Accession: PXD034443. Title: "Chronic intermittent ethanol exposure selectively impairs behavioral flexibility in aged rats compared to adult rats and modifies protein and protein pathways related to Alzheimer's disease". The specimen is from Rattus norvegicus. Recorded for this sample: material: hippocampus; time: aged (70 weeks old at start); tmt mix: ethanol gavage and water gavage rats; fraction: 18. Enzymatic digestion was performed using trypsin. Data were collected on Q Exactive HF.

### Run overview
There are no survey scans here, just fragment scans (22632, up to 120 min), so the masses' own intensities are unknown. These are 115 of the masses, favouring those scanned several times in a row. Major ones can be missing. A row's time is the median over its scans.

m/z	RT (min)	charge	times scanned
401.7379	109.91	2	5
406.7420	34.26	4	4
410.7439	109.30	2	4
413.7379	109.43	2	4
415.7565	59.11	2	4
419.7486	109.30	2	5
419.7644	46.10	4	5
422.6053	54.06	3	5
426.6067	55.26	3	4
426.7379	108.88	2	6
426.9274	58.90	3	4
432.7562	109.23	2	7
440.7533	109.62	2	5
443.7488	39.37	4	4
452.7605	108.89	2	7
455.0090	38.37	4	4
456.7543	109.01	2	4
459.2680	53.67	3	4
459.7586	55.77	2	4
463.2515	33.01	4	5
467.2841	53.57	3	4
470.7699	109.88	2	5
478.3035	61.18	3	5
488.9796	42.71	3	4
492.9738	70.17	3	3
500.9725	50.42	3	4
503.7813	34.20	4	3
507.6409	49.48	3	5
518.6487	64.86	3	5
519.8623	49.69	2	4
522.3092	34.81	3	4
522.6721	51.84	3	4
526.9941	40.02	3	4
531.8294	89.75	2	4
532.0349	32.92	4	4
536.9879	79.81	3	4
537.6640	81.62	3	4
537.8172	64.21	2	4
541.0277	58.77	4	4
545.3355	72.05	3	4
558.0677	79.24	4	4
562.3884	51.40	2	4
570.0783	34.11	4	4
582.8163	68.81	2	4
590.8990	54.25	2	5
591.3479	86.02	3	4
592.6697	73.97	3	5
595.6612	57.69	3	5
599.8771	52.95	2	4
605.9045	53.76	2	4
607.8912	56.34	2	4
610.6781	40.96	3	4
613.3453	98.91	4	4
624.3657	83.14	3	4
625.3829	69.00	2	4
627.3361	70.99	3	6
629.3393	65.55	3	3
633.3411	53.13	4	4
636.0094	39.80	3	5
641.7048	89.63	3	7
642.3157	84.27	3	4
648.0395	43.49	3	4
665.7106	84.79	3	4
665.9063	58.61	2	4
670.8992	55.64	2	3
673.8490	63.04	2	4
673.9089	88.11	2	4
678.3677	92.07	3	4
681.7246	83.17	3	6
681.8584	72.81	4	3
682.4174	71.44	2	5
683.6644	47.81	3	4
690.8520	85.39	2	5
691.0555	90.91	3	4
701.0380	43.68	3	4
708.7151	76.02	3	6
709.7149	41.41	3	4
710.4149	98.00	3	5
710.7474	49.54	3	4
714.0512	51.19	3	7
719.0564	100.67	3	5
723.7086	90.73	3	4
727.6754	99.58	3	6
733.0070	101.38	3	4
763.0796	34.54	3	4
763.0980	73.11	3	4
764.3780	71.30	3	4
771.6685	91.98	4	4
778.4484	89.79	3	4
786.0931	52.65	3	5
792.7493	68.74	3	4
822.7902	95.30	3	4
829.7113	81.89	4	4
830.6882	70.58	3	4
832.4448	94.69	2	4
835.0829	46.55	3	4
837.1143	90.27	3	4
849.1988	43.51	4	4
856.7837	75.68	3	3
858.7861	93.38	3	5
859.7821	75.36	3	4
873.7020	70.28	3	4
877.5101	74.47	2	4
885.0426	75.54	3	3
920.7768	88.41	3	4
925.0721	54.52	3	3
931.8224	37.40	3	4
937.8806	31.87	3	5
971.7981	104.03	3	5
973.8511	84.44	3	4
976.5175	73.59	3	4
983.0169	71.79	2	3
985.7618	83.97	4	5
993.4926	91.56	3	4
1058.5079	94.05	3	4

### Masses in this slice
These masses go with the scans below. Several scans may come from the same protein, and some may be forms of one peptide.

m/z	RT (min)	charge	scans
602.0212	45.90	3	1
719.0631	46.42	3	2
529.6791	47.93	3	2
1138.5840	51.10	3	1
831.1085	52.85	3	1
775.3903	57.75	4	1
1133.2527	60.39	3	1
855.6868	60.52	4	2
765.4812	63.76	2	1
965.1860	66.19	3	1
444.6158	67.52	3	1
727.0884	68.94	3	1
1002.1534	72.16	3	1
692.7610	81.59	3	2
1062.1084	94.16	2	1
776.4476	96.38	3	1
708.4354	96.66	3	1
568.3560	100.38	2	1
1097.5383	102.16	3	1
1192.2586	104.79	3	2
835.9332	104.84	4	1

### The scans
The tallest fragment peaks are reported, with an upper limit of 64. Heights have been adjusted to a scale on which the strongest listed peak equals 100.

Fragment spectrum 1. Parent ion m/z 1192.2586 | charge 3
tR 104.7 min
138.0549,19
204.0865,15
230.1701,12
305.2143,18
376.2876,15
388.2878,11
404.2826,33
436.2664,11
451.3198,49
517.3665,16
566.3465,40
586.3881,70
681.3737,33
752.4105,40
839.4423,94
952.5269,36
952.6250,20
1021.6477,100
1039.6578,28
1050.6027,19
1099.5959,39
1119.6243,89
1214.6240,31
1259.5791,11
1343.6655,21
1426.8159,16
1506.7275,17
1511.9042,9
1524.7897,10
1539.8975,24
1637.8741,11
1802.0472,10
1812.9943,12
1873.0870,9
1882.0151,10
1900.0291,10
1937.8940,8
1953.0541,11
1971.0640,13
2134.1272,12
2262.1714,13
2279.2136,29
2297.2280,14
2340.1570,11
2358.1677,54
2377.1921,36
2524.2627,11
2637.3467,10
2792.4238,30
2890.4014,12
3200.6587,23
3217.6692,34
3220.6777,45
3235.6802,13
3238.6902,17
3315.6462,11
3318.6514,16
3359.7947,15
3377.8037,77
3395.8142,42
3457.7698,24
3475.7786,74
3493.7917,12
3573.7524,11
Peak identities: no ion series assigned
Plausible peptides: unknown

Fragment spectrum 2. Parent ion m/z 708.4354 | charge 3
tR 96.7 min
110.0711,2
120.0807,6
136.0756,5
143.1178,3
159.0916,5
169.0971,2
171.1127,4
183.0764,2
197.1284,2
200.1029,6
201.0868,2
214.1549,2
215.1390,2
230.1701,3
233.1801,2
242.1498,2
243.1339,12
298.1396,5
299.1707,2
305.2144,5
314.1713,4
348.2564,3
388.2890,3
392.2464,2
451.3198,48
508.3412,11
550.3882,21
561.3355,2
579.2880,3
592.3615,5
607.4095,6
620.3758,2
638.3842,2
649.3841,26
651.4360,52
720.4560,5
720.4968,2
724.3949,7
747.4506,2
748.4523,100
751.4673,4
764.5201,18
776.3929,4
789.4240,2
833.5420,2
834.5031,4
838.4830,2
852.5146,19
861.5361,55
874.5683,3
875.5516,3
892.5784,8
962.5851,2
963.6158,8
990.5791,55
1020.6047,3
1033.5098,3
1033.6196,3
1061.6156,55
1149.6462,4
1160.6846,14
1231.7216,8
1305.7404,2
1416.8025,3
Peak identities:
| m/z | ion |
|---|---|
| 143.1178 | LG-CO internal |
| 171.1127 | LG internal |
| 183.0764 | EA-H2O internal |
| 197.1284 | IT-H2O internal |
| 200.1029 | AQ internal |
| 201.0868 | EA internal |
| 214.1549 | QI-CO internal |
| 215.1390 | IT internal |
| 242.1498 | QI internal |
| 243.1339 | IE internal |
| 299.1707 | VAQ internal |
| 305.2144 | cleaved tag |
| 314.1713 | IEA internal |
| 392.2464 | b1 |
| 451.3198 | y1 |
| 550.3882 | y2 |
| 592.3615 | b3 |
| 649.3841 | b4 |
| 651.4360 | y3 |
| 720.4560 | a5 |
| 748.4523 | b5 |
| 764.5201 | y4 |
| 833.5420 | a6 |
| 861.5361 | b6 |
| 874.5683 | y5-H2O |
| 875.5516 | y5-NH3 |
| 892.5784 | y5 |
| 962.5851 | a7 |
| 963.6158 | y6 |
| 990.5791 | b7 |
| 1033.6196 | a8 |
| 1061.6156 | b8 |
| 1160.6846 | b9 |
| 1231.7216 | b10 |
Plausible peptides:
1. (tmtpro)-SSLGVIEAVAQITVK(tmtpro) (prob. 99%)
From: Receptor-type tyrosine-protein phosphatase S (Ptprs, Q64605)

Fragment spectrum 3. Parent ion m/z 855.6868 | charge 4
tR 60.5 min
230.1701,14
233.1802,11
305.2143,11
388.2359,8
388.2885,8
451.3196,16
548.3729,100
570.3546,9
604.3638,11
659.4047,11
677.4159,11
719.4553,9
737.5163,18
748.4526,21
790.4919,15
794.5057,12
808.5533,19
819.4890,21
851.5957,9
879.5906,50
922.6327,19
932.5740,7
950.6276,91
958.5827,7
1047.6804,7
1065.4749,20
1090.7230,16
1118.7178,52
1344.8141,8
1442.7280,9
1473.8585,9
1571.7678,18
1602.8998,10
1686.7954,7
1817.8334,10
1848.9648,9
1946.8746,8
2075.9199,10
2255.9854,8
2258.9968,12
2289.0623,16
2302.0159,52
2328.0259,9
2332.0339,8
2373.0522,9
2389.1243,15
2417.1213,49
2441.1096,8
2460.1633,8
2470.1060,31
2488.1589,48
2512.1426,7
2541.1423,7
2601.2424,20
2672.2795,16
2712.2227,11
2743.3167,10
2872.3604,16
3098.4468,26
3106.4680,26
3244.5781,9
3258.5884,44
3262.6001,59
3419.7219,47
Peak identities:
| m/z | ion |
|---|---|
| 305.2143 | cleaved tag |
| 451.3196 | y1 |
| 548.3729 | y2 |
| 659.4047 | y3-H2O |
| 677.4159 | y3 |
| 737.5163 | b1 |
| 748.4526 | y4 |
| 808.5533 | b2 |
| 819.4890 | y5 |
| 851.5957 | a3 |
| 879.5906 | b3 |
| 922.6327 | a4 |
| 932.5740 | y6 |
| 950.6276 | b4 |
| 1047.6804 | b5 |
| 1090.7230 | a6 |
| 1118.7178 | b6 |
| 1344.8141 | b8 |
| 1442.7280 | y10 |
| 1473.8585 | b9 |
| 1571.7678 | y11 |
| 1602.8998 | b10 |
| 1686.7954 | y12 |
| 1817.8334 | y13 |
| 1848.9648 | b12 |
| 1946.8746 | y14 |
| 2075.9199 | y15 |
| 2289.0623 | b15 |
| 2302.0159 | y17 |
| 2373.0522 | y18 |
| 2389.1243 | a16 |
| 2417.1213 | b16 |
| 2460.1633 | a17 |
| 2470.1060 | y19 |
| 2488.1589 | b17 |
| 2541.1423 | y20 |
| 2601.2424 | b18 |
| 2672.2795 | b19 |
| 2743.3167 | b20 |
| 2872.3604 | b21 |
| 3419.7219 | prec |
Plausible peptides:
1. (tmtpro)-K(tmtpro)AAAPAPEEEMDEC(cam)EQALAAEPK(tmtpro) and a sodium ion in place of a proton (+21.982 Da), position not fixed by the fragments (prob. 90%)
From: Elongation factor 1-gamma (Eef1g, Q68FR6)

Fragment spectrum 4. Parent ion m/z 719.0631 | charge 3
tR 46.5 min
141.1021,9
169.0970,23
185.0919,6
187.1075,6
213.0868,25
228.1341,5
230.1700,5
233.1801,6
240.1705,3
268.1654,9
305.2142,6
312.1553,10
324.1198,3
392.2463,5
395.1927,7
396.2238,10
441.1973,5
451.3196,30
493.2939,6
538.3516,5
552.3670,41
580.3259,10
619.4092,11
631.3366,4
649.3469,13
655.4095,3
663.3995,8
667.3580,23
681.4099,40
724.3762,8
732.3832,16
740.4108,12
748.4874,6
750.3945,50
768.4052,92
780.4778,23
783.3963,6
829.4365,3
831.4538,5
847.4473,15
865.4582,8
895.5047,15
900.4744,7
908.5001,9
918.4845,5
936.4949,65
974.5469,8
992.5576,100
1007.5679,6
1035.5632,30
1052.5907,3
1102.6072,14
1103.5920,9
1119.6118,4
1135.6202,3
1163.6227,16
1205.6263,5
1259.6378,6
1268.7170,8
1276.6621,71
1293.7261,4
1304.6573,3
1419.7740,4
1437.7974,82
Peak identities:
| m/z | ion |
|---|---|
| 141.1021 | PA-CO internal |
| 169.0970 | PA internal |
| 185.0919 | PD-CO internal |
| 213.0868 | PD internal |
| 228.1341 | VQ internal |
| 268.1654 | PAV internal |
| 305.2142 | cleaved tag |
| 312.1553 | PDV internal |
| 392.2463 | b1 |
| 396.2238 | PAVQ internal |
| 441.1973 | PDVE internal |
| 451.3196 | y1 |
| 493.2939 | b2 |
| 552.3670 | y2 |
| 580.3259 | b3 |
| 649.3469 | b4-H2O |
| 663.3995 | y3-H2O |
| 667.3580 | b4 |
| 681.4099 | y3 |
| 740.4108 | a5 |
| 750.3945 | b5-H2O |
| 768.4052 | b5 |
| 780.4778 | y4 |
| 847.4473 | b6-H2O |
| 865.4582 | b6 |
| 895.5047 | y5 |
| 908.5001 | a7 |
| 918.4845 | b7-H2O |
| 936.4949 | b7 |
| 974.5469 | y6-H2O |
| 992.5576 | y6 |
| 1007.5679 | a8 |
| 1035.5632 | b8 |
| 1102.6072 | y7-H2O |
| 1103.5920 | y7-NH3 |
| 1135.6202 | a9 |
| 1163.6227 | b9 |
Plausible peptides:
1. (tmtpro)-STSSTPAVQPDVETK(tmtpro) (prob. 99%)
From: Mitochondrial ribosomal protein L18 (Mrpl18, A0A8I6AV53)

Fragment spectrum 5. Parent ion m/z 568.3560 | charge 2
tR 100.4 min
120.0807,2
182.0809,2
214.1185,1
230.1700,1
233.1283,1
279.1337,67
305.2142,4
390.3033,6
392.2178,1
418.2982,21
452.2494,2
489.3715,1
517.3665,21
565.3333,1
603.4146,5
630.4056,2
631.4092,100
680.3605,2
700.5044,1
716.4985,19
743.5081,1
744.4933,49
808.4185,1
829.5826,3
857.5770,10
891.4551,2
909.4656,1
Peak identities:
| m/z | ion |
|---|---|
| 182.0809 | y1 |
| 214.1185 | VN internal |
| 279.1337 | y2 |
| 305.2142 | cleaved tag |
| 390.3033 | a1 |
| 392.2178 | y3 |
| 418.2982 | b1 |
| 489.3715 | a2 |
| 517.3665 | b2 |
| 603.4146 | a3 |
| 631.4092 | b3 |
| 716.4985 | a4 |
| 744.4933 | b4 |
| 829.5826 | a5 |
| 857.5770 | b5 |
Plausible peptides:
1. (tmtpro)-LVNILPY (prob. 99%)
From: Receptor-type tyrosine-protein phosphatase S (Ptprs, Q64605)

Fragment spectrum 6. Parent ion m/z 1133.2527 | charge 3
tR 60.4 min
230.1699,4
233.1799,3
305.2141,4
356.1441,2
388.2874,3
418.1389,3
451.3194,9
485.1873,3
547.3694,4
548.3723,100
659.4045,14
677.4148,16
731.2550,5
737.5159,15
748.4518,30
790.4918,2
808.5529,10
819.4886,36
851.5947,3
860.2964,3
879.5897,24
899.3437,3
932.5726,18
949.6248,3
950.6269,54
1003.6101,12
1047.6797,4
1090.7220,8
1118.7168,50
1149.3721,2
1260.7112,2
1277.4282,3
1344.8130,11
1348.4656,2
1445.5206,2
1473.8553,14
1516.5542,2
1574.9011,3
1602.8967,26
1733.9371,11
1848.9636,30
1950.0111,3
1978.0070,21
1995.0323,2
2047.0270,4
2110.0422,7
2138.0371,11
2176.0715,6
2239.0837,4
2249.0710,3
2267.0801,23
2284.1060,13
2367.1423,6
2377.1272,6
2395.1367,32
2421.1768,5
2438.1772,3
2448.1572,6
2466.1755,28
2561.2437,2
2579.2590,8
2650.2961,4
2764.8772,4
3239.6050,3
Compared with scan 3, this peptide measures about 21.98 Da lighter. Recurring here: scan 3's b10, b12, y1, y2, y3, y4, y5 and y6. Shifted by that mass: that scan's b15 to 2267.0801, b16 to 2395.1367, b17 to 2466.1755, b18 to 2579.2590, b19 to 2650.2961.
Peak identities:
| m/z | ion |
|---|---|
| 305.2141 | cleaved tag |
| 356.1441 | PEE internal |
| 418.1389 | C(cam)EQ internal |
| 451.3194 | y1 |
| 485.1873 | PEEE internal |
| 548.3723 | y2 |
| 659.4045 | y3-H2O |
| 677.4148 | y3 |
| 731.2550 | PEEEMD internal |
| 737.5159 | b1 |
| 748.4518 | y4 |
| 808.5529 | b2 |
| 819.4886 | y5 |
| 851.5947 | a3 |
| 879.5897 | b3 |
| 932.5726 | y6 |
| 950.6269 | b4 |
| 1003.6101 | y7 |
| 1047.6797 | b5 |
| 1090.7220 | a6 |
| 1118.7168 | b6 |
| 1260.7112 | y9 |
| 1344.8130 | b8 |
| 1473.8553 | b9 |
| 1574.9011 | a10 |
| 1602.8967 | b10 |
| 1733.9371 | b11 |
| 1848.9636 | b12 |
| 1950.0111 | a13 |
| 1978.0070 | b13 |
| 2110.0422 | a14 |
| 2138.0371 | b14 |
| 2239.0837 | a15 |
| 2249.0710 | b15-H2O |
| 2267.0801 | b15 |
| 2367.1423 | a16 |
| 2377.1272 | b16-H2O |
| 2395.1367 | b16 |
| 2438.1772 | a17 |
| 2466.1755 | b17 |
| 2561.2437 | b18-H2O |
| 2579.2590 | b18 |
| 2650.2961 | b19 |
Plausible peptides:
1. (tmtpro)-K(tmtpro)AAAPAPEEEMDEC(cam)EQALAAEPK(tmtpro) (prob. 99%)
From: Elongation factor 1-gamma (Eef1g, Q68FR6)

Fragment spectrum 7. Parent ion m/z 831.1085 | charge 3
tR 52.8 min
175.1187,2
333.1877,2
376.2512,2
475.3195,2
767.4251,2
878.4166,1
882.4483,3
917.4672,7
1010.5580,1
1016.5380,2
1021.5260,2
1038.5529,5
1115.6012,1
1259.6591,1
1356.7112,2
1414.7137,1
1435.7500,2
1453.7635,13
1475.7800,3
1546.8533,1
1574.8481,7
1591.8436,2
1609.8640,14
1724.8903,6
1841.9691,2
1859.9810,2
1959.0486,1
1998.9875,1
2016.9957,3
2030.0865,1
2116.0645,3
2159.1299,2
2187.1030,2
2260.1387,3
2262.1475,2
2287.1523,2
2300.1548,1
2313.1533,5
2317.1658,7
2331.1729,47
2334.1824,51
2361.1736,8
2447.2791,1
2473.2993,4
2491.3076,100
Peak identities:
| m/z | ion |
|---|---|
| 175.1187 | y1 |
| 333.1877 | y3 |
| 376.2512 | b1 |
| 475.3195 | b2 |
| 767.4251 | b4 |
| 882.4483 | b5 |
| 917.4672 | y9 |
| 1010.5580 | a6 |
| 1016.5380 | y10 |
| 1021.5260 | b6-NH3 |
| 1038.5529 | b6 |
| 1115.6012 | y11 |
| 1259.6591 | y13 |
| 1356.7112 | y14 |
| 1435.7500 | y15-H2O |
| 1453.7635 | y15 |
| 1475.7800 | b11 |
| 1546.8533 | a12 |
| 1574.8481 | b12 |
| 1591.8436 | y16-H2O |
| 1609.8640 | y16 |
| 1724.8903 | y17 |
| 1841.9691 | b15-H2O |
| 1859.9810 | b15 |
| 1959.0486 | b16 |
| 1998.9875 | y19-H2O |
| 2016.9957 | y19 |
| 2030.0865 | b17 |
| 2116.0645 | y20 |
| 2159.1299 | b18 |
| 2300.1548 | b20-NH3 |
| 2491.3076 | prec |
Plausible peptides:
1. (tmtpro)-AVYEDRPPGSVVPTSVAEASR (prob. 99%)
From: WD repeat domain 13 (Wdr13, G3V6Q3)

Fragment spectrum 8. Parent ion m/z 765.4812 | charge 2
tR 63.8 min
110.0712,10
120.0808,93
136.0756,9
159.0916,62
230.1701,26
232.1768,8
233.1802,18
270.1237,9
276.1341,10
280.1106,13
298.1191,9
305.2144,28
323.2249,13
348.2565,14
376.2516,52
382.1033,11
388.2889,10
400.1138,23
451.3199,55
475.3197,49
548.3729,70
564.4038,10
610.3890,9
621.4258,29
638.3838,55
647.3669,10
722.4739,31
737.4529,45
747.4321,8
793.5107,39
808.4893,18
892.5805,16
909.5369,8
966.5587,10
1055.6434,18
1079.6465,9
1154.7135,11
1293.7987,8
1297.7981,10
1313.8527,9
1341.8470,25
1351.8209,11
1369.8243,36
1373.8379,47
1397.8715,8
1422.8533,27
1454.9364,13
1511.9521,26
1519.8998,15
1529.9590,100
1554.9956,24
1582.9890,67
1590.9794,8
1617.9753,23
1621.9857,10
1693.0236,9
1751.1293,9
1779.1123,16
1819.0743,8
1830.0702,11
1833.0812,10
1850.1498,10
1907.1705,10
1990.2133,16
Peak identities:
| m/z | ion |
|---|---|
| 136.0756 | imm. Y |
| 305.2144 | cleaved tag |
| 348.2565 | a1 |
| 376.2516 | b1 |
| 451.3199 | y1 |
| 475.3197 | b2 |
| 564.4038 | y2 |
| 610.3890 | a3 |
| 621.4258 | y3 |
| 638.3838 | b3 |
| 722.4739 | y4 |
| 737.4529 | b4 |
| 793.5107 | y5 |
| 808.4893 | b5 |
| 892.5805 | y6 |
| 909.5369 | b6 |
| 966.5587 | b7 |
| 1055.6434 | y7 |
| 1079.6465 | b8 |
| 1154.7135 | y8 |
| 1529.9590 | prec |
Plausible peptides:
1. (tmtpro)-AVYVATGLK(tmtpro) (prob. 99%)
From: Calcium uptake protein 3, mitochondrial (Micu3, A0A8I6A2H6)

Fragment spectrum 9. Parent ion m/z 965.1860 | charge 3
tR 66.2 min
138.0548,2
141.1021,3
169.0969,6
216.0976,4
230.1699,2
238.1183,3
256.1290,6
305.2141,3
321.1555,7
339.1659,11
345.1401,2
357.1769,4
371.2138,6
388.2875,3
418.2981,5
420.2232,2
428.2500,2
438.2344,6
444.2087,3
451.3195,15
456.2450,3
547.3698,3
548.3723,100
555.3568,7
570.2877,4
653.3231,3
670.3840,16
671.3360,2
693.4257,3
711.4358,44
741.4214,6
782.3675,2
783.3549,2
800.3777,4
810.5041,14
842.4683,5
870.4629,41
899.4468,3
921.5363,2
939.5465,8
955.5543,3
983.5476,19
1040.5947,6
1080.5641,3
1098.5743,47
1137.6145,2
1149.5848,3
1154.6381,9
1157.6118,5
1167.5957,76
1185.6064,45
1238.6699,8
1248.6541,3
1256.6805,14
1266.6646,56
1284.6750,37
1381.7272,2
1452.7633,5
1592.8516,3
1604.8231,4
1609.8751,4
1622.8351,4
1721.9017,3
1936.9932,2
Peak identities:
| m/z | ion |
|---|---|
| 141.1021 | PA-CO internal |
| 169.0969 | PA internal |
| 216.0976 | NT internal |
| 238.1183 | PAS-H2O internal |
| 256.1290 | PAS internal |
| 305.2141 | cleaved tag |
| 345.1401 | NTE internal |
| 357.1769 | PAST internal |
| 371.2138 | b4^2+ |
| 418.2981 | b1 |
| 444.2087 | VNTE internal |
| 451.3195 | y1 |
| 456.2450 | PASTV internal |
| 548.3723 | y2 |
| 555.3568 | b2 |
| 570.2877 | PASTVN internal |
| 670.3840 | b3 |
| 693.4257 | y3-H2O |
| 711.4358 | y3 |
| 741.4214 | b4 |
| 810.5041 | y4 |
| 842.4683 | a5 |
| 870.4629 | b5 |
| 921.5363 | y5-H2O |
| 939.5465 | y5 |
| 955.5543 | a6 |
| 983.5476 | b6 |
| 1040.5947 | y6 |
| 1080.5641 | b7-H2O |
| 1098.5743 | b7 |
| 1137.6145 | y7-NH3 |
| 1154.6381 | y7 |
| 1157.6118 | a8 |
| 1167.5957 | b8-H2O |
| 1185.6064 | b8 |
| 1256.6805 | a9 |
| 1266.6646 | b9-H2O |
| 1284.6750 | b9 |
| 1381.7272 | b10 |
| 1452.7633 | b11 |
| 1592.8516 | y12-NH3 |
| 1609.8751 | y12 |
| 1622.8351 | b13-H2O |
| 1721.9017 | b14-H2O |
| 1936.9932 | b16-H2O |
Plausible peptides:
1. (tmtpro)-LHDAELDSVPASTVNTEVYPK(tmtpro) (prob. 99%)
From: Synaptosomal-associated protein 29 (Snap29, Q9Z2P6)

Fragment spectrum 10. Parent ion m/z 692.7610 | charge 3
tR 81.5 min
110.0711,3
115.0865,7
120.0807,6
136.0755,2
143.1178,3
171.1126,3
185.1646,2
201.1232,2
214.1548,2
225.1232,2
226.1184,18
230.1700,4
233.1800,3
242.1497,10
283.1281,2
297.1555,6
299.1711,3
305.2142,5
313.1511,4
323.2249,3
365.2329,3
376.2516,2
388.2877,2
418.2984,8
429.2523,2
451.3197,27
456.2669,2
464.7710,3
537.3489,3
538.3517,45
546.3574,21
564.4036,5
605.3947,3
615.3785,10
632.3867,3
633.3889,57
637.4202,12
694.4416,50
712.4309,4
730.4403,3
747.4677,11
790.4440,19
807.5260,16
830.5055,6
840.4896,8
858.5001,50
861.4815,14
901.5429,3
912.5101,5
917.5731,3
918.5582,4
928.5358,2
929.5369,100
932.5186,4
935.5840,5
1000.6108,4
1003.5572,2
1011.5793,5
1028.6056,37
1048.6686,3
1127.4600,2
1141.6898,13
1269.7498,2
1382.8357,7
Peak identities:
| m/z | ion |
|---|---|
| 143.1178 | AV-CO internal |
| 171.1126 | AV internal |
| 214.1548 | LQ-CO internal |
| 226.1184 | PQ internal |
| 242.1497 | LQ internal |
| 297.1555 | PQA internal |
| 299.1711 | QAV internal |
| 305.2142 | cleaved tag |
| 313.1511 | QSP internal |
| 418.2984 | b1 |
| 451.3197 | y1 |
| 538.3517 | y2 |
| 546.3574 | b2 |
| 605.3947 | a3 |
| 615.3785 | b3-H2O |
| 633.3889 | b3 |
| 637.4202 | y3 |
| 694.4416 | y4 |
| 712.4309 | b4-H2O |
| 730.4403 | b4 |
| 807.5260 | y5 |
| 830.5055 | a5 |
| 840.4896 | b5-H2O |
| 858.5001 | b5 |
| 901.5429 | a6 |
| 912.5101 | b6-NH3 |
| 917.5731 | y6-H2O |
| 918.5582 | y6-NH3 |
| 929.5369 | b6 |
| 935.5840 | y6 |
| 1000.6108 | a7 |
| 1011.5793 | b7-NH3 |
| 1028.6056 | b7 |
| 1048.6686 | y7 |
| 1141.6898 | b8 |
| 1269.7498 | b9 |
| 1382.8357 | b10 |
Plausible peptides:
1. (tmtpro)-LQSPQAVLQLGVSK(tmtpro) (prob. 99%)
From: COMM domain containing 10 (Commd10, Q68FS9)

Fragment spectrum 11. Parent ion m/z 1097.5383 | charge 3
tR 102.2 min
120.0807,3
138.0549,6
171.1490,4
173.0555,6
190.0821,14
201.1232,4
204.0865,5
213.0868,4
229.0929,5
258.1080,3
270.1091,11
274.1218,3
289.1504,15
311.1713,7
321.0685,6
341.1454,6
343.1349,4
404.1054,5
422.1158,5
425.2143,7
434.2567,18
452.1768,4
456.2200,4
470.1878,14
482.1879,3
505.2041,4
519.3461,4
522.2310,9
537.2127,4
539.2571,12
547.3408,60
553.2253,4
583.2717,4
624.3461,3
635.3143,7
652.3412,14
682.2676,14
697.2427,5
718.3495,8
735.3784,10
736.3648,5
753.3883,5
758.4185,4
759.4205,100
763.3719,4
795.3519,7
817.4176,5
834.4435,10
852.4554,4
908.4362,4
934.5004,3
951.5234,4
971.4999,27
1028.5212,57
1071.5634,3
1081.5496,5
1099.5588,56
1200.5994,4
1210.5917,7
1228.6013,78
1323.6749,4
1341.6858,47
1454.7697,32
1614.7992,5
Peak identities:
| m/z | ion |
|---|---|
| 120.0807 | imm. F |
| 173.0555 | y2-NH3 |
| 190.0821 | y2 |
| 201.1232 | TV internal |
| 213.0868 | PD internal |
| 229.0929 | NN internal |
| 258.1080 | GAE internal |
| 270.1091 | PDG internal |
| 274.1218 | LC(cam) internal |
| 289.1504 | y3 |
| 311.1713 | PVN internal |
| 321.0685 | C(cam)C(cam) internal |
| 341.1454 | PDGA internal |
| 343.1349 | NNN internal |
| 404.1054 | C(cam)C(cam)T-H2O internal |
| 422.1158 | C(cam)C(cam)T internal |
| 425.2143 | PVNN internal |
| 434.2567 | b1 |
| 456.2200 | NNNL internal |
| 470.1878 | PDGAE internal |
| 482.1879 | PDPDG internal |
| 519.3461 | a2 |
| 537.2127 | C(cam)TFQ internal |
| 539.2571 | PVNNN internal |
| 547.3408 | b2 |
| 553.2253 | PDPDGA internal |
| 583.2717 | PDGAEL internal |
| 652.3412 | PVNNNL internal |
| 759.4205 | b4 |
| 971.4999 | b6 |
| 1028.5212 | b7 |
| 1071.5634 | a8 |
| 1081.5496 | b8-H2O |
| 1099.5588 | b8 |
| 1200.5994 | a9 |
| 1210.5917 | b9-H2O |
| 1228.6013 | b9 |
| 1323.6749 | b10-H2O |
| 1341.6858 | b10 |
| 1454.7697 | b11 |
| 1614.7992 | b12 |
Plausible peptides:
1. (tmtpro)-EIPDPDGAELLC(cam)C(cam)TFQPVNNNLTVVGN (prob. 90%)
From: WD repeat domain 13 (Wdr13, G3V6Q3)

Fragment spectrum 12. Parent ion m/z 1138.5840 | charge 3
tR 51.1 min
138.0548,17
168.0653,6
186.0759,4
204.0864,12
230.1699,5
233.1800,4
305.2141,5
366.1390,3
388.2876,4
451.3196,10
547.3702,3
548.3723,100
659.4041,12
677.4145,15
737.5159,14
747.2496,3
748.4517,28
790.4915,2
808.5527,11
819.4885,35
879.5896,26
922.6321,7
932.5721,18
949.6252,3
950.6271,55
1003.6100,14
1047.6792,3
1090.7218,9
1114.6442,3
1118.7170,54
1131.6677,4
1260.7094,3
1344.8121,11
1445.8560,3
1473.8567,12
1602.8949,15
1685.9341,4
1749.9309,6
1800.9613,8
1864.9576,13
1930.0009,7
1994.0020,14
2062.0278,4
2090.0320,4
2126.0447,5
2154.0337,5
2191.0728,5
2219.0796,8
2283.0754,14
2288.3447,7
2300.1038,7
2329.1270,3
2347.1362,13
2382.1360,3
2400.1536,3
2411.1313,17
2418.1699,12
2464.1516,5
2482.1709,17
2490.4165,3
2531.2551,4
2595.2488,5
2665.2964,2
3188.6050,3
Relative to scan 6, the neutral mass is about 15.99 Da heavier. The peaks in common include that scan's y1, y2, y3, y4, y5, y6, y7 and y9. Shifted by that mass: scan 6's b11 to 1749.9309, b12 to 1864.9576, b13 to 1994.0020, b14 to 2154.0337, b15 to 2283.0754.
Peak identities:
| m/z | ion |
|---|---|
| 305.2141 | cleaved tag |
| 451.3196 | y1 |
| 548.3723 | y2 |
| 659.4041 | y3-H2O |
| 677.4145 | y3 |
| 737.5159 | b1 |
| 747.2496 | PEEEM(ox)D internal |
| 748.4517 | y4 |
| 808.5527 | b2 |
| 819.4885 | y5 |
| 879.5896 | b3 |
| 922.6321 | a4 |
| 932.5721 | y6 |
| 950.6271 | b4 |
| 1003.6100 | y7 |
| 1047.6792 | b5 |
| 1090.7218 | a6 |
| 1114.6442 | y8-NH3 |
| 1118.7170 | b6 |
| 1131.6677 | y8 |
| 1260.7094 | y9 |
| 1344.8121 | b8 |
| 1445.8560 | a9 |
| 1473.8567 | b9 |
| 1602.8949 | b10 |
| 1685.9341 | b11-CH4SO |
| 1749.9309 | b11 |
| 1800.9613 | b12-CH4SO |
| 1864.9576 | b12 |
| 1930.0009 | b13-CH4SO |
| 1994.0020 | b13 |
| 2090.0320 | b14-CH4SO |
| 2126.0447 | a14 |
| 2154.0337 | b14 |
| 2219.0796 | b15-CH4SO |
| 2283.0754 | b15 |
| 2347.1362 | b16-CH4SO |
| 2411.1313 | b16 |
| 2418.1699 | b17-CH4SO |
| 2482.1709 | b17 |
| 2531.2551 | b18-CH4SO |
| 2595.2488 | b18 |
Plausible peptides:
1. (tmtpro)-K(tmtpro)AAAPAPEEEM(ox)DEC(cam)EQALAAEPK(tmtpro) (prob. 99%)
From: Elongation factor 1-gamma (Eef1g, Q68FR6)

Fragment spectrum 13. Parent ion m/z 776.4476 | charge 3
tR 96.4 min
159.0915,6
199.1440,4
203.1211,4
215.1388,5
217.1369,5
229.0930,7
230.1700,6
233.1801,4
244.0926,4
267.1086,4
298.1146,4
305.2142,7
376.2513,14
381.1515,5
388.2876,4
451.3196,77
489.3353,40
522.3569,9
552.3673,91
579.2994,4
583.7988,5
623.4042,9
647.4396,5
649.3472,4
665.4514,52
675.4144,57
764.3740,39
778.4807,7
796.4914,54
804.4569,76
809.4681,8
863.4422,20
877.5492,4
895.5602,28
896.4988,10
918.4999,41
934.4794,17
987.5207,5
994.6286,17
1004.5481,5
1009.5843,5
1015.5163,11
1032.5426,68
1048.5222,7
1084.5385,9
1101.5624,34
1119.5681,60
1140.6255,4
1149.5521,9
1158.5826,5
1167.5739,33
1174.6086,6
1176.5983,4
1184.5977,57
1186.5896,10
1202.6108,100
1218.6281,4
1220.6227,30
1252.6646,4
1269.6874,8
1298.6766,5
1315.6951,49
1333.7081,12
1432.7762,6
Peak identities:
| m/z | ion |
|---|---|
| 159.0915 | imm. W |
| 199.1440 | VV internal |
| 215.1388 | TI internal |
| 229.0930 | NN internal |
| 244.0926 | EN internal |
| 305.2142 | cleaved tag |
| 376.2513 | b1 |
| 451.3196 | y1 |
| 489.3353 | b2 |
| 552.3673 | y2 |
| 647.4396 | y3-H2O |
| 665.4514 | y3 |
| 675.4144 | b3 |
| 778.4807 | y4-H2O |
| 796.4914 | y4 |
| 804.4569 | b4 |
| 877.5492 | y5-H2O |
| 895.5602 | y5 |
| 918.4999 | b5 |
| 994.6286 | y6 |
| 1004.5481 | a6 |
| 1015.5163 | b6-NH3 |
| 1032.5426 | b6 |
| 1101.5624 | b7-H2O |
| 1119.5681 | b7 |
| 1202.6108 | b8-H2O |
| 1220.6227 | b8 |
| 1315.6951 | b9-H2O |
| 1333.7081 | b9 |
| 1432.7762 | b10 |
Plausible peptides:
1. (tmtpro)-ALWENNSTIVVMLTK(tmtpro) (prob. 99%)
From: Receptor-type tyrosine-protein phosphatase S (Ptprs, Q64605)
Likely interfering peptide: (tmtpro)-AEGSDVANAVLDGADC(cam)IMLSGETAK(tmtpro), 4+, precursor 776.39. Ions: y2 522.3569, y3 623.4042, b4 649.3472, b5 764.3740, y5 809.4681, b6 863.4422, y6 896.4988, b7 934.4794, y7 1009.5843, b8 1048.5222, y8 1140.6255, b10 1218.6281

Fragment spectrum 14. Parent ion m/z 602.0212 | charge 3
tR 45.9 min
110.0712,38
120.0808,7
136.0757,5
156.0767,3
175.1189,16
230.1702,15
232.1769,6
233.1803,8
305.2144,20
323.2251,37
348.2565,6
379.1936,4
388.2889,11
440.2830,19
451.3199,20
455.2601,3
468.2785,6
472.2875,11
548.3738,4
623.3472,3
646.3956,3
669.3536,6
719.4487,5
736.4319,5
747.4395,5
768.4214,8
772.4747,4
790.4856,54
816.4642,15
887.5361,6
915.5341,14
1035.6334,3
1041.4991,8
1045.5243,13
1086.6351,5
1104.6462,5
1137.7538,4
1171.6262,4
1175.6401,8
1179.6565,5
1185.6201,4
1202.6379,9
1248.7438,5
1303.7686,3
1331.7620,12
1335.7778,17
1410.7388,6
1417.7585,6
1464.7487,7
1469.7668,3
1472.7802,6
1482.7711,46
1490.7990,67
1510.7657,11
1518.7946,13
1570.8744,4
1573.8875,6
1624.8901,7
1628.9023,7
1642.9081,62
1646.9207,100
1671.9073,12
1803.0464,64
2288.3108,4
Peak identities:
| m/z | ion |
|---|---|
| 136.0757 | imm. Y |
| 175.1189 | y1 |
| 305.2144 | cleaved tag |
| 440.2830 | a1 |
| 455.2601 | y4-NH3 |
| 468.2785 | b1 |
| 472.2875 | y4 |
| 669.3536 | b4 |
| 768.4214 | b5 |
| 1035.6334 | y6 |
| 1248.7438 | y9 |
| 1303.7686 | a7 |
| 1331.7620 | b7 |
| 1335.7778 | y10 |
| 1803.0464 | prec |
Plausible peptides:
1. (tmtpro)-YSGGVMK(tmtpro)PLSR isolated at M+1 (prob. 80%)
From: Small conductance calcium-activated potassium channel protein 3 (Kcnn3, P70605), if the peptide is right

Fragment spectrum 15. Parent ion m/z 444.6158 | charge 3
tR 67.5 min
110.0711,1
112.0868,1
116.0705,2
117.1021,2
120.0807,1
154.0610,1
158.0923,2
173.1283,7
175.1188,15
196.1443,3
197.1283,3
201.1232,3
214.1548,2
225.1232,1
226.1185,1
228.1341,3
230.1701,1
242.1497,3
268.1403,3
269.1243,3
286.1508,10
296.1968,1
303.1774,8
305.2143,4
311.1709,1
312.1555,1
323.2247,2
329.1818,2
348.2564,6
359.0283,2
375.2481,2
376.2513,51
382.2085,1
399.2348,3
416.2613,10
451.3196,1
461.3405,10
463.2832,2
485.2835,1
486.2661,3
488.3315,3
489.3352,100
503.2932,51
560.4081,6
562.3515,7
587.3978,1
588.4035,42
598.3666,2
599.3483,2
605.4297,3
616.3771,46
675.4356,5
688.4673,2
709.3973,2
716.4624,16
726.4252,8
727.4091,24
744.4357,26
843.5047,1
Peak identities:
| m/z | ion |
|---|---|
| 112.0868 | imm. R-NH3 |
| 158.0923 | y1-NH3 |
| 173.1283 | LS-CO internal |
| 175.1188 | y1 |
| 201.1232 | LS internal |
| 214.1548 | QL-CO internal |
| 228.1341 | VQ internal |
| 242.1497 | QL internal |
| 286.1508 | y2-NH3 |
| 303.1774 | y2 |
| 305.2143 | cleaved tag |
| 311.1709 | QLS-H2O internal |
| 329.1818 | QLS internal |
| 348.2564 | a1 |
| 376.2513 | b1 |
| 399.2348 | y3-NH3 |
| 416.2613 | y3 |
| 461.3405 | a2 |
| 485.2835 | y4-H2O |
| 486.2661 | y4-NH3 |
| 489.3352 | b2 |
| 503.2932 | y4 |
| 560.4081 | a3 |
| 588.4035 | b3 |
| 598.3666 | y5-H2O |
| 599.3483 | y5-NH3 |
| 616.3771 | y5 |
| 688.4673 | a4 |
| 716.4624 | b4 |
| 726.4252 | y6-H2O |
| 727.4091 | y6-NH3 |
| 744.4357 | y6 |
| 843.5047 | y7 |
Plausible peptides:
1. (tmtpro)-ALVQLSLQR (prob. 99%)
From: Endoplasmic reticulum metallopeptidase 1 (Ermp1, Q6UPR8)

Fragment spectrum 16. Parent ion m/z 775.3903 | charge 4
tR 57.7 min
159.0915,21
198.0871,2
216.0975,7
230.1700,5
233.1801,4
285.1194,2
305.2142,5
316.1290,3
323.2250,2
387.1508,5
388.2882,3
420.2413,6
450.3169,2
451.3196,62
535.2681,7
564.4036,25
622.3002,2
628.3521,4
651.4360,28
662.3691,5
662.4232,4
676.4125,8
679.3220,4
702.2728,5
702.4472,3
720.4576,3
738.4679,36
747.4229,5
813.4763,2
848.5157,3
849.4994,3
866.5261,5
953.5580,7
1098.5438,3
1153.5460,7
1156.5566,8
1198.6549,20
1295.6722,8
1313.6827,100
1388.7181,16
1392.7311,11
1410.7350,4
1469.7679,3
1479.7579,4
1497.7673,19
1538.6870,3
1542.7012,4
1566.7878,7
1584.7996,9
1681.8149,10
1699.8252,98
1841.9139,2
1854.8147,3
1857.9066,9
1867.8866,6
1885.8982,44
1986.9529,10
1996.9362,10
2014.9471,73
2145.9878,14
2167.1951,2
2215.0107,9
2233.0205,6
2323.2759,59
Peak identities:
| m/z | ion |
|---|---|
| 159.0915 | imm. W |
| 198.0871 | SQ-H2O internal |
| 216.0975 | SQ internal |
| 305.2142 | cleaved tag |
| 316.1290 | WE internal |
| 387.1508 | DPSS internal |
| 420.2413 | b1 |
| 451.3196 | y1 |
| 535.2681 | b2 |
| 564.4036 | y2 |
| 622.3002 | b3 |
| 651.4360 | y3 |
| 679.3220 | b4 |
| 702.2728 | PSSDWE internal |
| 720.4576 | y4-H2O |
| 738.4679 | y4 |
| 848.5157 | y5-H2O |
| 849.4994 | y5-NH3 |
| 866.5261 | y5 |
| 953.5580 | y6 |
| 1198.6549 | b6 |
| 1295.6722 | b7-H2O |
| 1313.6827 | b7 |
| 1392.7311 | b8-H2O |
| 1410.7350 | b8 |
| 1469.7679 | a9 |
| 1479.7579 | b9-H2O |
| 1497.7673 | b9 |
| 1566.7878 | b10-H2O |
| 1584.7996 | b10 |
| 1681.8149 | b11-H2O |
| 1699.8252 | b11 |
| 1857.9066 | a12 |
| 1867.8866 | b12-H2O |
| 1885.8982 | b12 |
| 1986.9529 | a13 |
| 1996.9362 | b13-H2O |
| 2014.9471 | b13 |
| 2145.9878 | b14 |
| 2215.0107 | b15-H2O |
| 2233.0205 | b15 |
Plausible peptides:
1. (tmtpro)-DDSGSK(tmtpro)DPSSDWEMSQSSIK(tmtpro) (prob. 99%)
From: CDC16 cell division cycle 16 homolog (S. cerevisiae) (Cdc16, Q4V884)

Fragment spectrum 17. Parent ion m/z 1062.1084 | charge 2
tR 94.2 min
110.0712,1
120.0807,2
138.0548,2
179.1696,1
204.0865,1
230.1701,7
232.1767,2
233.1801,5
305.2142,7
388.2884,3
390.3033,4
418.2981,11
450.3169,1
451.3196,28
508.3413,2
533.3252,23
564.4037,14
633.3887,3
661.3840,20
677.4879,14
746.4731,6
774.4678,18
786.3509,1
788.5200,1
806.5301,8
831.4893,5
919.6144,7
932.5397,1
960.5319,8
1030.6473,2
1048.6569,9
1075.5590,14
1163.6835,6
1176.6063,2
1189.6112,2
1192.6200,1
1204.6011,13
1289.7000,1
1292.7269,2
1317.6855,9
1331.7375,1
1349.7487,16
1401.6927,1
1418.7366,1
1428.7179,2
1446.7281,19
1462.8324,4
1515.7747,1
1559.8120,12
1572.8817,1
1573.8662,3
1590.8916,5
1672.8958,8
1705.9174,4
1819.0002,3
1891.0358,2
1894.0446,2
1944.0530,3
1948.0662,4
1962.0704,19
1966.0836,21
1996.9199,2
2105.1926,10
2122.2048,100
Peak identities:
| m/z | ion |
|---|---|
| 305.2142 | cleaved tag |
| 390.3033 | a1 |
| 418.2981 | b1 |
| 451.3196 | y1 |
| 533.3252 | b2 |
| 564.4037 | y2 |
| 633.3887 | a3 |
| 661.3840 | b3 |
| 677.4879 | y3 |
| 746.4731 | a4 |
| 774.4678 | b4 |
| 788.5200 | y4-H2O |
| 806.5301 | y4 |
| 831.4893 | b5 |
| 919.6144 | y5 |
| 932.5397 | a6 |
| 960.5319 | b6 |
| 1030.6473 | y6-H2O |
| 1048.6569 | y6 |
| 1075.5590 | b7 |
| 1163.6835 | y7 |
| 1176.6063 | a8 |
| 1204.6011 | b8 |
| 1292.7269 | y8 |
| 1317.6855 | b9 |
| 1331.7375 | y9-H2O |
| 1349.7487 | y9 |
| 1418.7366 | a10 |
| 1428.7179 | b10-H2O |
| 1446.7281 | b10 |
| 1462.8324 | y10 |
| 1559.8120 | b11 |
| 1572.8817 | y11-H2O |
| 1573.8662 | y11-NH3 |
| 1590.8916 | y11 |
| 1672.8958 | b12 |
| 1705.9174 | y12 |
Plausible peptides:
1. (tmtpro)-LDQIGEDELELLK(tmtpro) (prob. 99%)
From: Thioredoxin domain-containing protein 9 (Txndc9, Q8K581)

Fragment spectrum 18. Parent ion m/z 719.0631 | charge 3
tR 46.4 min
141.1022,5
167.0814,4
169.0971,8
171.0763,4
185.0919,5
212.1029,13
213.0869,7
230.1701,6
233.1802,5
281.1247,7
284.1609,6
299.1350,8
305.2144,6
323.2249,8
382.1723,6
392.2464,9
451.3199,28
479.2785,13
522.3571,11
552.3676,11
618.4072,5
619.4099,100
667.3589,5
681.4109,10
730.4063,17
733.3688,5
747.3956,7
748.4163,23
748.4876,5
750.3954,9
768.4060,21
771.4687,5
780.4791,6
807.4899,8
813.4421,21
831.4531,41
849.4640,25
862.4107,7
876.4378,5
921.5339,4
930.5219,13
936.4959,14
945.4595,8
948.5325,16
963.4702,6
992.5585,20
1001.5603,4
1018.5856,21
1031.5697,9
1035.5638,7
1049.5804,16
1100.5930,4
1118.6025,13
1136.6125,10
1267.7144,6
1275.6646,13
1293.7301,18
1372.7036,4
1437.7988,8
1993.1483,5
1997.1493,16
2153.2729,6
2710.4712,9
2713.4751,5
The same neutral mass and time as scan 4, whose b4, b5, b7, b8, y2, y3, y4 and y6 are here too. So this is probably the same peptide, though this scan can't settle it alone.
Peak identities: no ion series assigned
Plausible peptides: unidentified

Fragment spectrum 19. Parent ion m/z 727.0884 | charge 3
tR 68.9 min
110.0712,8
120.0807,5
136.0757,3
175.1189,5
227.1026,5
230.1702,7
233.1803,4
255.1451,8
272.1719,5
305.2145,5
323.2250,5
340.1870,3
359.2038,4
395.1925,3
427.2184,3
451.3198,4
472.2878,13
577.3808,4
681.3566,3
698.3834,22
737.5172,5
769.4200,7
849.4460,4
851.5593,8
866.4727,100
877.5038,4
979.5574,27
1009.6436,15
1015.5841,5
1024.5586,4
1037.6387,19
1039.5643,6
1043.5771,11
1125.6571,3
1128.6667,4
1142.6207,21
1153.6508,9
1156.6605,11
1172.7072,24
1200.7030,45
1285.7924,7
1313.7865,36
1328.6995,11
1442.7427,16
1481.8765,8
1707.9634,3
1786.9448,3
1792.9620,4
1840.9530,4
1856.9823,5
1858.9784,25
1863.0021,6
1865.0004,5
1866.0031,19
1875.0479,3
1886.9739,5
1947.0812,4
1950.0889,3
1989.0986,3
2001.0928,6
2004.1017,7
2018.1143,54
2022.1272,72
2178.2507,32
Peak identities:
| m/z | ion |
|---|---|
| 136.0757 | imm. Y |
| 175.1189 | y1 |
| 227.1026 | PE internal |
| 255.1451 | y2-NH3 |
| 272.1719 | y2 |
| 305.2145 | cleaved tag |
| 340.1870 | PEI internal |
| 359.2038 | y3 |
| 395.1925 | PAPE internal |
| 427.2184 | PEIS internal |
| 472.2878 | y4 |
| 681.3566 | y6-NH3 |
| 698.3834 | y6 |
| 737.5172 | b1 |
| 769.4200 | y7 |
| 849.4460 | y8-NH3 |
| 851.5593 | b2 |
| 866.4727 | y8 |
| 979.5574 | y9 |
| 1009.6436 | a3 |
| 1037.6387 | b3 |
| 1142.6207 | y10 |
| 1172.7072 | a4 |
| 1200.7030 | b4 |
| 1285.7924 | a5 |
| 1313.7865 | b5 |
| 1328.6995 | y11 |
| 1442.7427 | y12 |
| 1481.8765 | b7 |
| 1707.9634 | b9 |
Plausible peptides:
1. (tmtpro)-K(tmtpro)NWYLPAPEISPR (prob. 99%)
From: Endoplasmic reticulum metallopeptidase 1 (Ermp1, Q6UPR8)

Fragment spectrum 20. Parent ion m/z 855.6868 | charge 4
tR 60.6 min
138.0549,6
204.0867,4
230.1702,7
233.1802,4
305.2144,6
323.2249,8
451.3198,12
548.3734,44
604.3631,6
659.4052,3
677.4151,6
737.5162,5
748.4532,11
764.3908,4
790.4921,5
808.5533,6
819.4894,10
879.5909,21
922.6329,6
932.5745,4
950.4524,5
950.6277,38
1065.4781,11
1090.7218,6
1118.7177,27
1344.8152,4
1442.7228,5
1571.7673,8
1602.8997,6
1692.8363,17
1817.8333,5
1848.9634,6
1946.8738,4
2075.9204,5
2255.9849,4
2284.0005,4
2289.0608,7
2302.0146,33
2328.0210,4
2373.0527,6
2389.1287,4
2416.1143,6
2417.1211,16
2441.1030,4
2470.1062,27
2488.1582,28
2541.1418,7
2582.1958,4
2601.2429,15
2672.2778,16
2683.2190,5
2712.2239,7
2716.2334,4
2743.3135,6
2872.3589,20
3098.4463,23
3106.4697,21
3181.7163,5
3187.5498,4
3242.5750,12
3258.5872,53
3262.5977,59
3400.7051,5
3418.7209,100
Same precursor as scan 3 and at about the same time. Recurring here: scan 3's y11, y13, y14, y15, y17, y18, y19 and y20.
Peak identities:
| m/z | ion |
|---|---|
| 305.2144 | cleaved tag |
| 451.3198 | y1 |
| 548.3734 | y2 |
| 659.4052 | y3-H2O |
| 677.4151 | y3 |
| 737.5162 | b1 |
| 748.4532 | y4 |
| 808.5533 | b2 |
| 819.4894 | y5 |
| 879.5909 | b3 |
| 922.6329 | a4 |
| 932.5745 | y6 |
| 950.6277 | b4 |
| 1090.7218 | a6 |
| 1118.7177 | b6 |
| 1344.8152 | b8 |
| 1442.7228 | y10 |
| 1571.7673 | y11 |
| 1602.8997 | b10 |
| 1817.8333 | y13 |
| 1848.9634 | b12 |
| 1946.8738 | y14 |
| 2075.9204 | y15 |
| 2284.0005 | y17-H2O |
| 2289.0608 | b15 |
| 2302.0146 | y17 |
| 2373.0527 | y18 |
| 2389.1287 | a16 |
| 2417.1211 | b16 |
| 2470.1062 | y19 |
| 2488.1582 | b17 |
| 2541.1418 | y20 |
| 2601.2429 | b18 |
| 2672.2778 | b19 |
| 2683.2190 | y22 |
| 2743.3135 | b20 |
| 2872.3589 | b21 |
Plausible peptides:
1. (tmtpro)-K(tmtpro)AAAPAPEEEMDEC(cam)EQALAAEPK(tmtpro) plus a sodium ion in place of a proton (+21.982 Da), site not determined (prob. 90%)
From: Elongation factor 1-gamma (Eef1g, Q68FR6)

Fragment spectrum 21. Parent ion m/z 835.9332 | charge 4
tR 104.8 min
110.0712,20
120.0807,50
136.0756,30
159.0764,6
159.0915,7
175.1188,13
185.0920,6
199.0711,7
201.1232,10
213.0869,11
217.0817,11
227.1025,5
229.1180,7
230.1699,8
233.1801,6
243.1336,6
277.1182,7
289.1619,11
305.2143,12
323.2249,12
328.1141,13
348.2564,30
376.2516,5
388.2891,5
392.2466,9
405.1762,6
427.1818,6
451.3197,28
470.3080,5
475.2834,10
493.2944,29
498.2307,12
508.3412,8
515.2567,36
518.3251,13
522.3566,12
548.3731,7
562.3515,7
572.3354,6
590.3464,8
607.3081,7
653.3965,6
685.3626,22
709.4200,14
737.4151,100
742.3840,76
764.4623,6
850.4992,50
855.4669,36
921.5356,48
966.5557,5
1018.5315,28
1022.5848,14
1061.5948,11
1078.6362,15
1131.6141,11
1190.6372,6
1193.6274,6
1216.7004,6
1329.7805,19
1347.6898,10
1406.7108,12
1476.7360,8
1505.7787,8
Peak identities:
| m/z | ion |
|---|---|
| 120.0807 | imm. F |
| 136.0756 | imm. Y |
| 159.0764 | TG internal |
| 175.1188 | y1 |
| 199.0711 | ES-H2O internal |
| 201.1232 | EV-CO internal |
| 217.0817 | ES internal |
| 227.1025 | PE internal |
| 229.1180 | EV internal |
| 243.1336 | LE internal |
| 289.1619 | y3 |
| 305.2143 | cleaved tag |
| 392.2466 | b1 |
| 475.2834 | b2-H2O |
| 493.2944 | b2 |
| 498.2307 | y5-NH3 |
| 515.2567 | y5 |
| 562.3515 | a3 |
| 572.3354 | b3-H2O |
| 590.3464 | b3 |
| 685.3626 | y7 |
| 709.4200 | a4 |
| 737.4151 | b4 |
| 742.3840 | y8 |
| 850.4992 | b5 |
| 855.4669 | y9 |
| 921.5356 | b6 |
| 1018.5315 | y10 |
| 1022.5848 | b7 |
| 1061.5948 | b8-H2O |
| 1131.6141 | y11 |
| 1190.6372 | b9-H2O |
| 1347.6898 | y13 |
| 1406.7108 | b11-H2O |
| 1476.7360 | y14 |
| 1505.7787 | b12-H2O |
Plausible peptides:
1. (tmtpro)-STPFLATGESEVLDLESELYLGGLPEGGR (prob. 99%)
From: Neurexin-2 (Nrxn2, Q63374)

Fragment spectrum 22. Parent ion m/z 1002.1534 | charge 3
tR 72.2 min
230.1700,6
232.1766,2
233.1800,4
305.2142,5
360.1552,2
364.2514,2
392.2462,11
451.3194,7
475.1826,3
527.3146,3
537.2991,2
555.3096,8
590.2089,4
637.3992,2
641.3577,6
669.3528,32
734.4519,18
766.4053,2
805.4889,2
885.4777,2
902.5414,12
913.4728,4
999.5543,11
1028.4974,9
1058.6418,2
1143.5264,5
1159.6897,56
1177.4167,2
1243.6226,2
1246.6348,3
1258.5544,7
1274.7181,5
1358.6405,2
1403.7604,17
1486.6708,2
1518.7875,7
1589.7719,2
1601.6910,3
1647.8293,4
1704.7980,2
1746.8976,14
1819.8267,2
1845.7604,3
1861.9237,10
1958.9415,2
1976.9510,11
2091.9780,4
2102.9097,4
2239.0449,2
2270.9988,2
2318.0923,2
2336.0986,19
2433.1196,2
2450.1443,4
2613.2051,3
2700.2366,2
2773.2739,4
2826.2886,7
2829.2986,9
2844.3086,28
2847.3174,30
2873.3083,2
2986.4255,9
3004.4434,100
Peak identities:
| m/z | ion |
|---|---|
| 305.2142 | cleaved tag |
| 360.1552 | PFD internal |
| 364.2514 | a1 |
| 392.2462 | b1 |
| 451.3194 | y1 |
| 475.1826 | PFDD internal |
| 527.3146 | a2 |
| 537.2991 | b2-H2O |
| 555.3096 | b2 |
| 590.2089 | PFDDD internal |
| 637.3992 | y2 |
| 641.3577 | a3 |
| 669.3528 | b3 |
| 734.4519 | y3 |
| 766.4053 | b4 |
| 805.4889 | y4 |
| 885.4777 | a5 |
| 902.5414 | y5 |
| 913.4728 | b5 |
| 1028.4974 | b6 |
| 1058.6418 | y6 |
| 1143.5264 | b7 |
| 1159.6897 | y7 |
| 1258.5544 | b8 |
| 1274.7181 | y8 |
| 1403.7604 | y9 |
| 1486.6708 | b10 |
| 1518.7875 | y10 |
| 1601.6910 | b11 |
| 1647.8293 | y11 |
| 1746.8976 | y12 |
| 1845.7604 | b13 |
| 1861.9237 | y13 |
| 1958.9415 | y14-H2O |
| 1976.9510 | y14 |
| 2091.9780 | y15 |
| 2102.9097 | b15 |
| 2239.0449 | y16 |
| 2270.9988 | b17 |
| 2318.0923 | y17-H2O |
| 2336.0986 | y17 |
| 2433.1196 | y18-NH3 |
| 2450.1443 | y18 |
| 2613.2051 | y19 |
| 3004.4434 | prec |
Plausible peptides:
1. (tmtpro)-SYNPFDDDVEDEDTRPAPWK(tmtpro) (prob. 99%)
From: Synaptosomal-associated protein 29 (Snap29, Q9Z2P6)

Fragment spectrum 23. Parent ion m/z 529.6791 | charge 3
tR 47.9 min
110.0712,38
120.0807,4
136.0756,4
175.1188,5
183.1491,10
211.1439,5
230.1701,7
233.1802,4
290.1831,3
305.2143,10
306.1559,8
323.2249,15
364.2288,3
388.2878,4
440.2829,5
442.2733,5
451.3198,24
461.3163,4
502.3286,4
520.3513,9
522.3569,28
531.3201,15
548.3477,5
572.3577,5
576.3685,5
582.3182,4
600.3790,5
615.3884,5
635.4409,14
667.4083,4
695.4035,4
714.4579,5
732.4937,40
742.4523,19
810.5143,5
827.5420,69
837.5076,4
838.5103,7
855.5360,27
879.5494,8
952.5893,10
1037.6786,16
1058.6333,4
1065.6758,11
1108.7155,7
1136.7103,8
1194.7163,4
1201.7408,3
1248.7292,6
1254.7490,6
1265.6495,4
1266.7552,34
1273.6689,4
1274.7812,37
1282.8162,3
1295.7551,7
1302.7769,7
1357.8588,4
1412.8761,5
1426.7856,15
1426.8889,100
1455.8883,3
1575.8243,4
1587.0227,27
Peak identities:
| m/z | ion |
|---|---|
| 305.2143 | cleaved tag |
| 451.3198 | y1 |
| 461.3163 | b1 |
| 522.3569 | y2 |
| 531.3201 | b2-NH3 |
| 548.3477 | b2 |
| 635.4409 | y3 |
| 714.4579 | a4 |
| 732.4937 | y4 |
| 742.4523 | b4 |
| 827.5420 | a5 |
| 838.5103 | b5-NH3 |
| 855.5360 | b5 |
| 952.5893 | b6 |
| 1037.6786 | a7 |
| 1065.6758 | b7 |
| 1108.7155 | a8 |
| 1136.7103 | b8 |
| 1587.0227 | prec |
Plausible peptides:
1. (tmtpro)-RSPPIPLAK(tmtpro) (prob. 99%)
From: Protein disulfide-isomerase A4 (Pdia4, P38659)

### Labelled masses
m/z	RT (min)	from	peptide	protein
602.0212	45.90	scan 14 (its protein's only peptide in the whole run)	(tmtpro)-YSGGVMK(tmtpro)PLSR isolated at M+1 (uncertain)	Kcnn3, if the peptide is right (rests on one peptide)
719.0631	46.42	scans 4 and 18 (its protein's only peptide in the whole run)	(tmtpro)-STSSTPAVQPDVETK(tmtpro)	Mrpl18 (rests on one peptide)
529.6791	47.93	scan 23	(tmtpro)-RSPPIPLAK(tmtpro)	Pdia4
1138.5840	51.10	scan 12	(tmtpro)-K(tmtpro)AAAPAPEEEM(ox)DEC(cam)EQALAAEPK(tmtpro)	Eef1g
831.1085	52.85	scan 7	(tmtpro)-AVYEDRPPGSVVPTSVAEASR	Wdr13
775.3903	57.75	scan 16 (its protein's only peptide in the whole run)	(tmtpro)-DDSGSK(tmtpro)DPSSDWEMSQSSIK(tmtpro)	Cdc16 (rests on one peptide)
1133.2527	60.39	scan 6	(tmtpro)-K(tmtpro)AAAPAPEEEMDEC(cam)EQALAAEPK(tmtpro)	Eef1g
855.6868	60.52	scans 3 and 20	(tmtpro)-K(tmtpro)AAAPAPEEEMDEC(cam)EQALAAEPK(tmtpro) and a sodium ion in place of a proton (+21.982 Da), position not fixed by the fragments	Eef1g
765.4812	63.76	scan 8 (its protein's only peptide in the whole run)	(tmtpro)-AVYVATGLK(tmtpro)	Micu3 (rests on one peptide)
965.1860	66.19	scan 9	(tmtpro)-LHDAELDSVPASTVNTEVYPK(tmtpro)	Snap29
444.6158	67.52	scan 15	(tmtpro)-ALVQLSLQR	Ermp1
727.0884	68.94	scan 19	(tmtpro)-K(tmtpro)NWYLPAPEISPR	Ermp1
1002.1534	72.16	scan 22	(tmtpro)-SYNPFDDDVEDEDTRPAPWK(tmtpro)	Snap29
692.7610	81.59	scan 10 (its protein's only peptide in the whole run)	(tmtpro)-LQSPQAVLQLGVSK(tmtpro)	Commd10 (rests on one peptide)
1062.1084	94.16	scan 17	(tmtpro)-LDQIGEDELELLK(tmtpro)	Txndc9
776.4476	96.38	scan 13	(tmtpro)-ALWENNSTIVVMLTK(tmtpro)	Ptprs
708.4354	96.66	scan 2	(tmtpro)-SSLGVIEAVAQITVK(tmtpro)	Ptprs
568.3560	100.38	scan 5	(tmtpro)-LVNILPY	Ptprs
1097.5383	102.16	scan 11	(tmtpro)-EIPDPDGAELLC(cam)C(cam)TFQPVNNNLTVVGN	Wdr13
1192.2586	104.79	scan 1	unassigned	-
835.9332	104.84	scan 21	(tmtpro)-STPFLATGESEVLDLESELYLGGLPEGGR	Nrxn2

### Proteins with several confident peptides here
- Scans 2, 5 and 13: 3 peptides of Receptor-type tyrosine-protein phosphatase S (Ptprs, Q64605). These scans cover residues 302-316, 1670-1676 and 1726-1740 of its 1907 residues.
- Scans 7 and 11: 2 peptides of WD repeat domain 13 (Wdr13, G3V6Q3). These scans cover residues 126-146 and 254-280 of its 485 residues.
- Scans 9 and 22: 2 peptides of Synaptosomal-associated protein 29 (Snap29, Q9Z2P6). These scans cover residues 7-26 and 170-190 of its 257 residues.
- Scans 15 and 19: 2 peptides of Endoplasmic reticulum metallopeptidase 1 (Ermp1, Q6UPR8). These scans cover residues 80-88 and 752-764 of its 898 residues.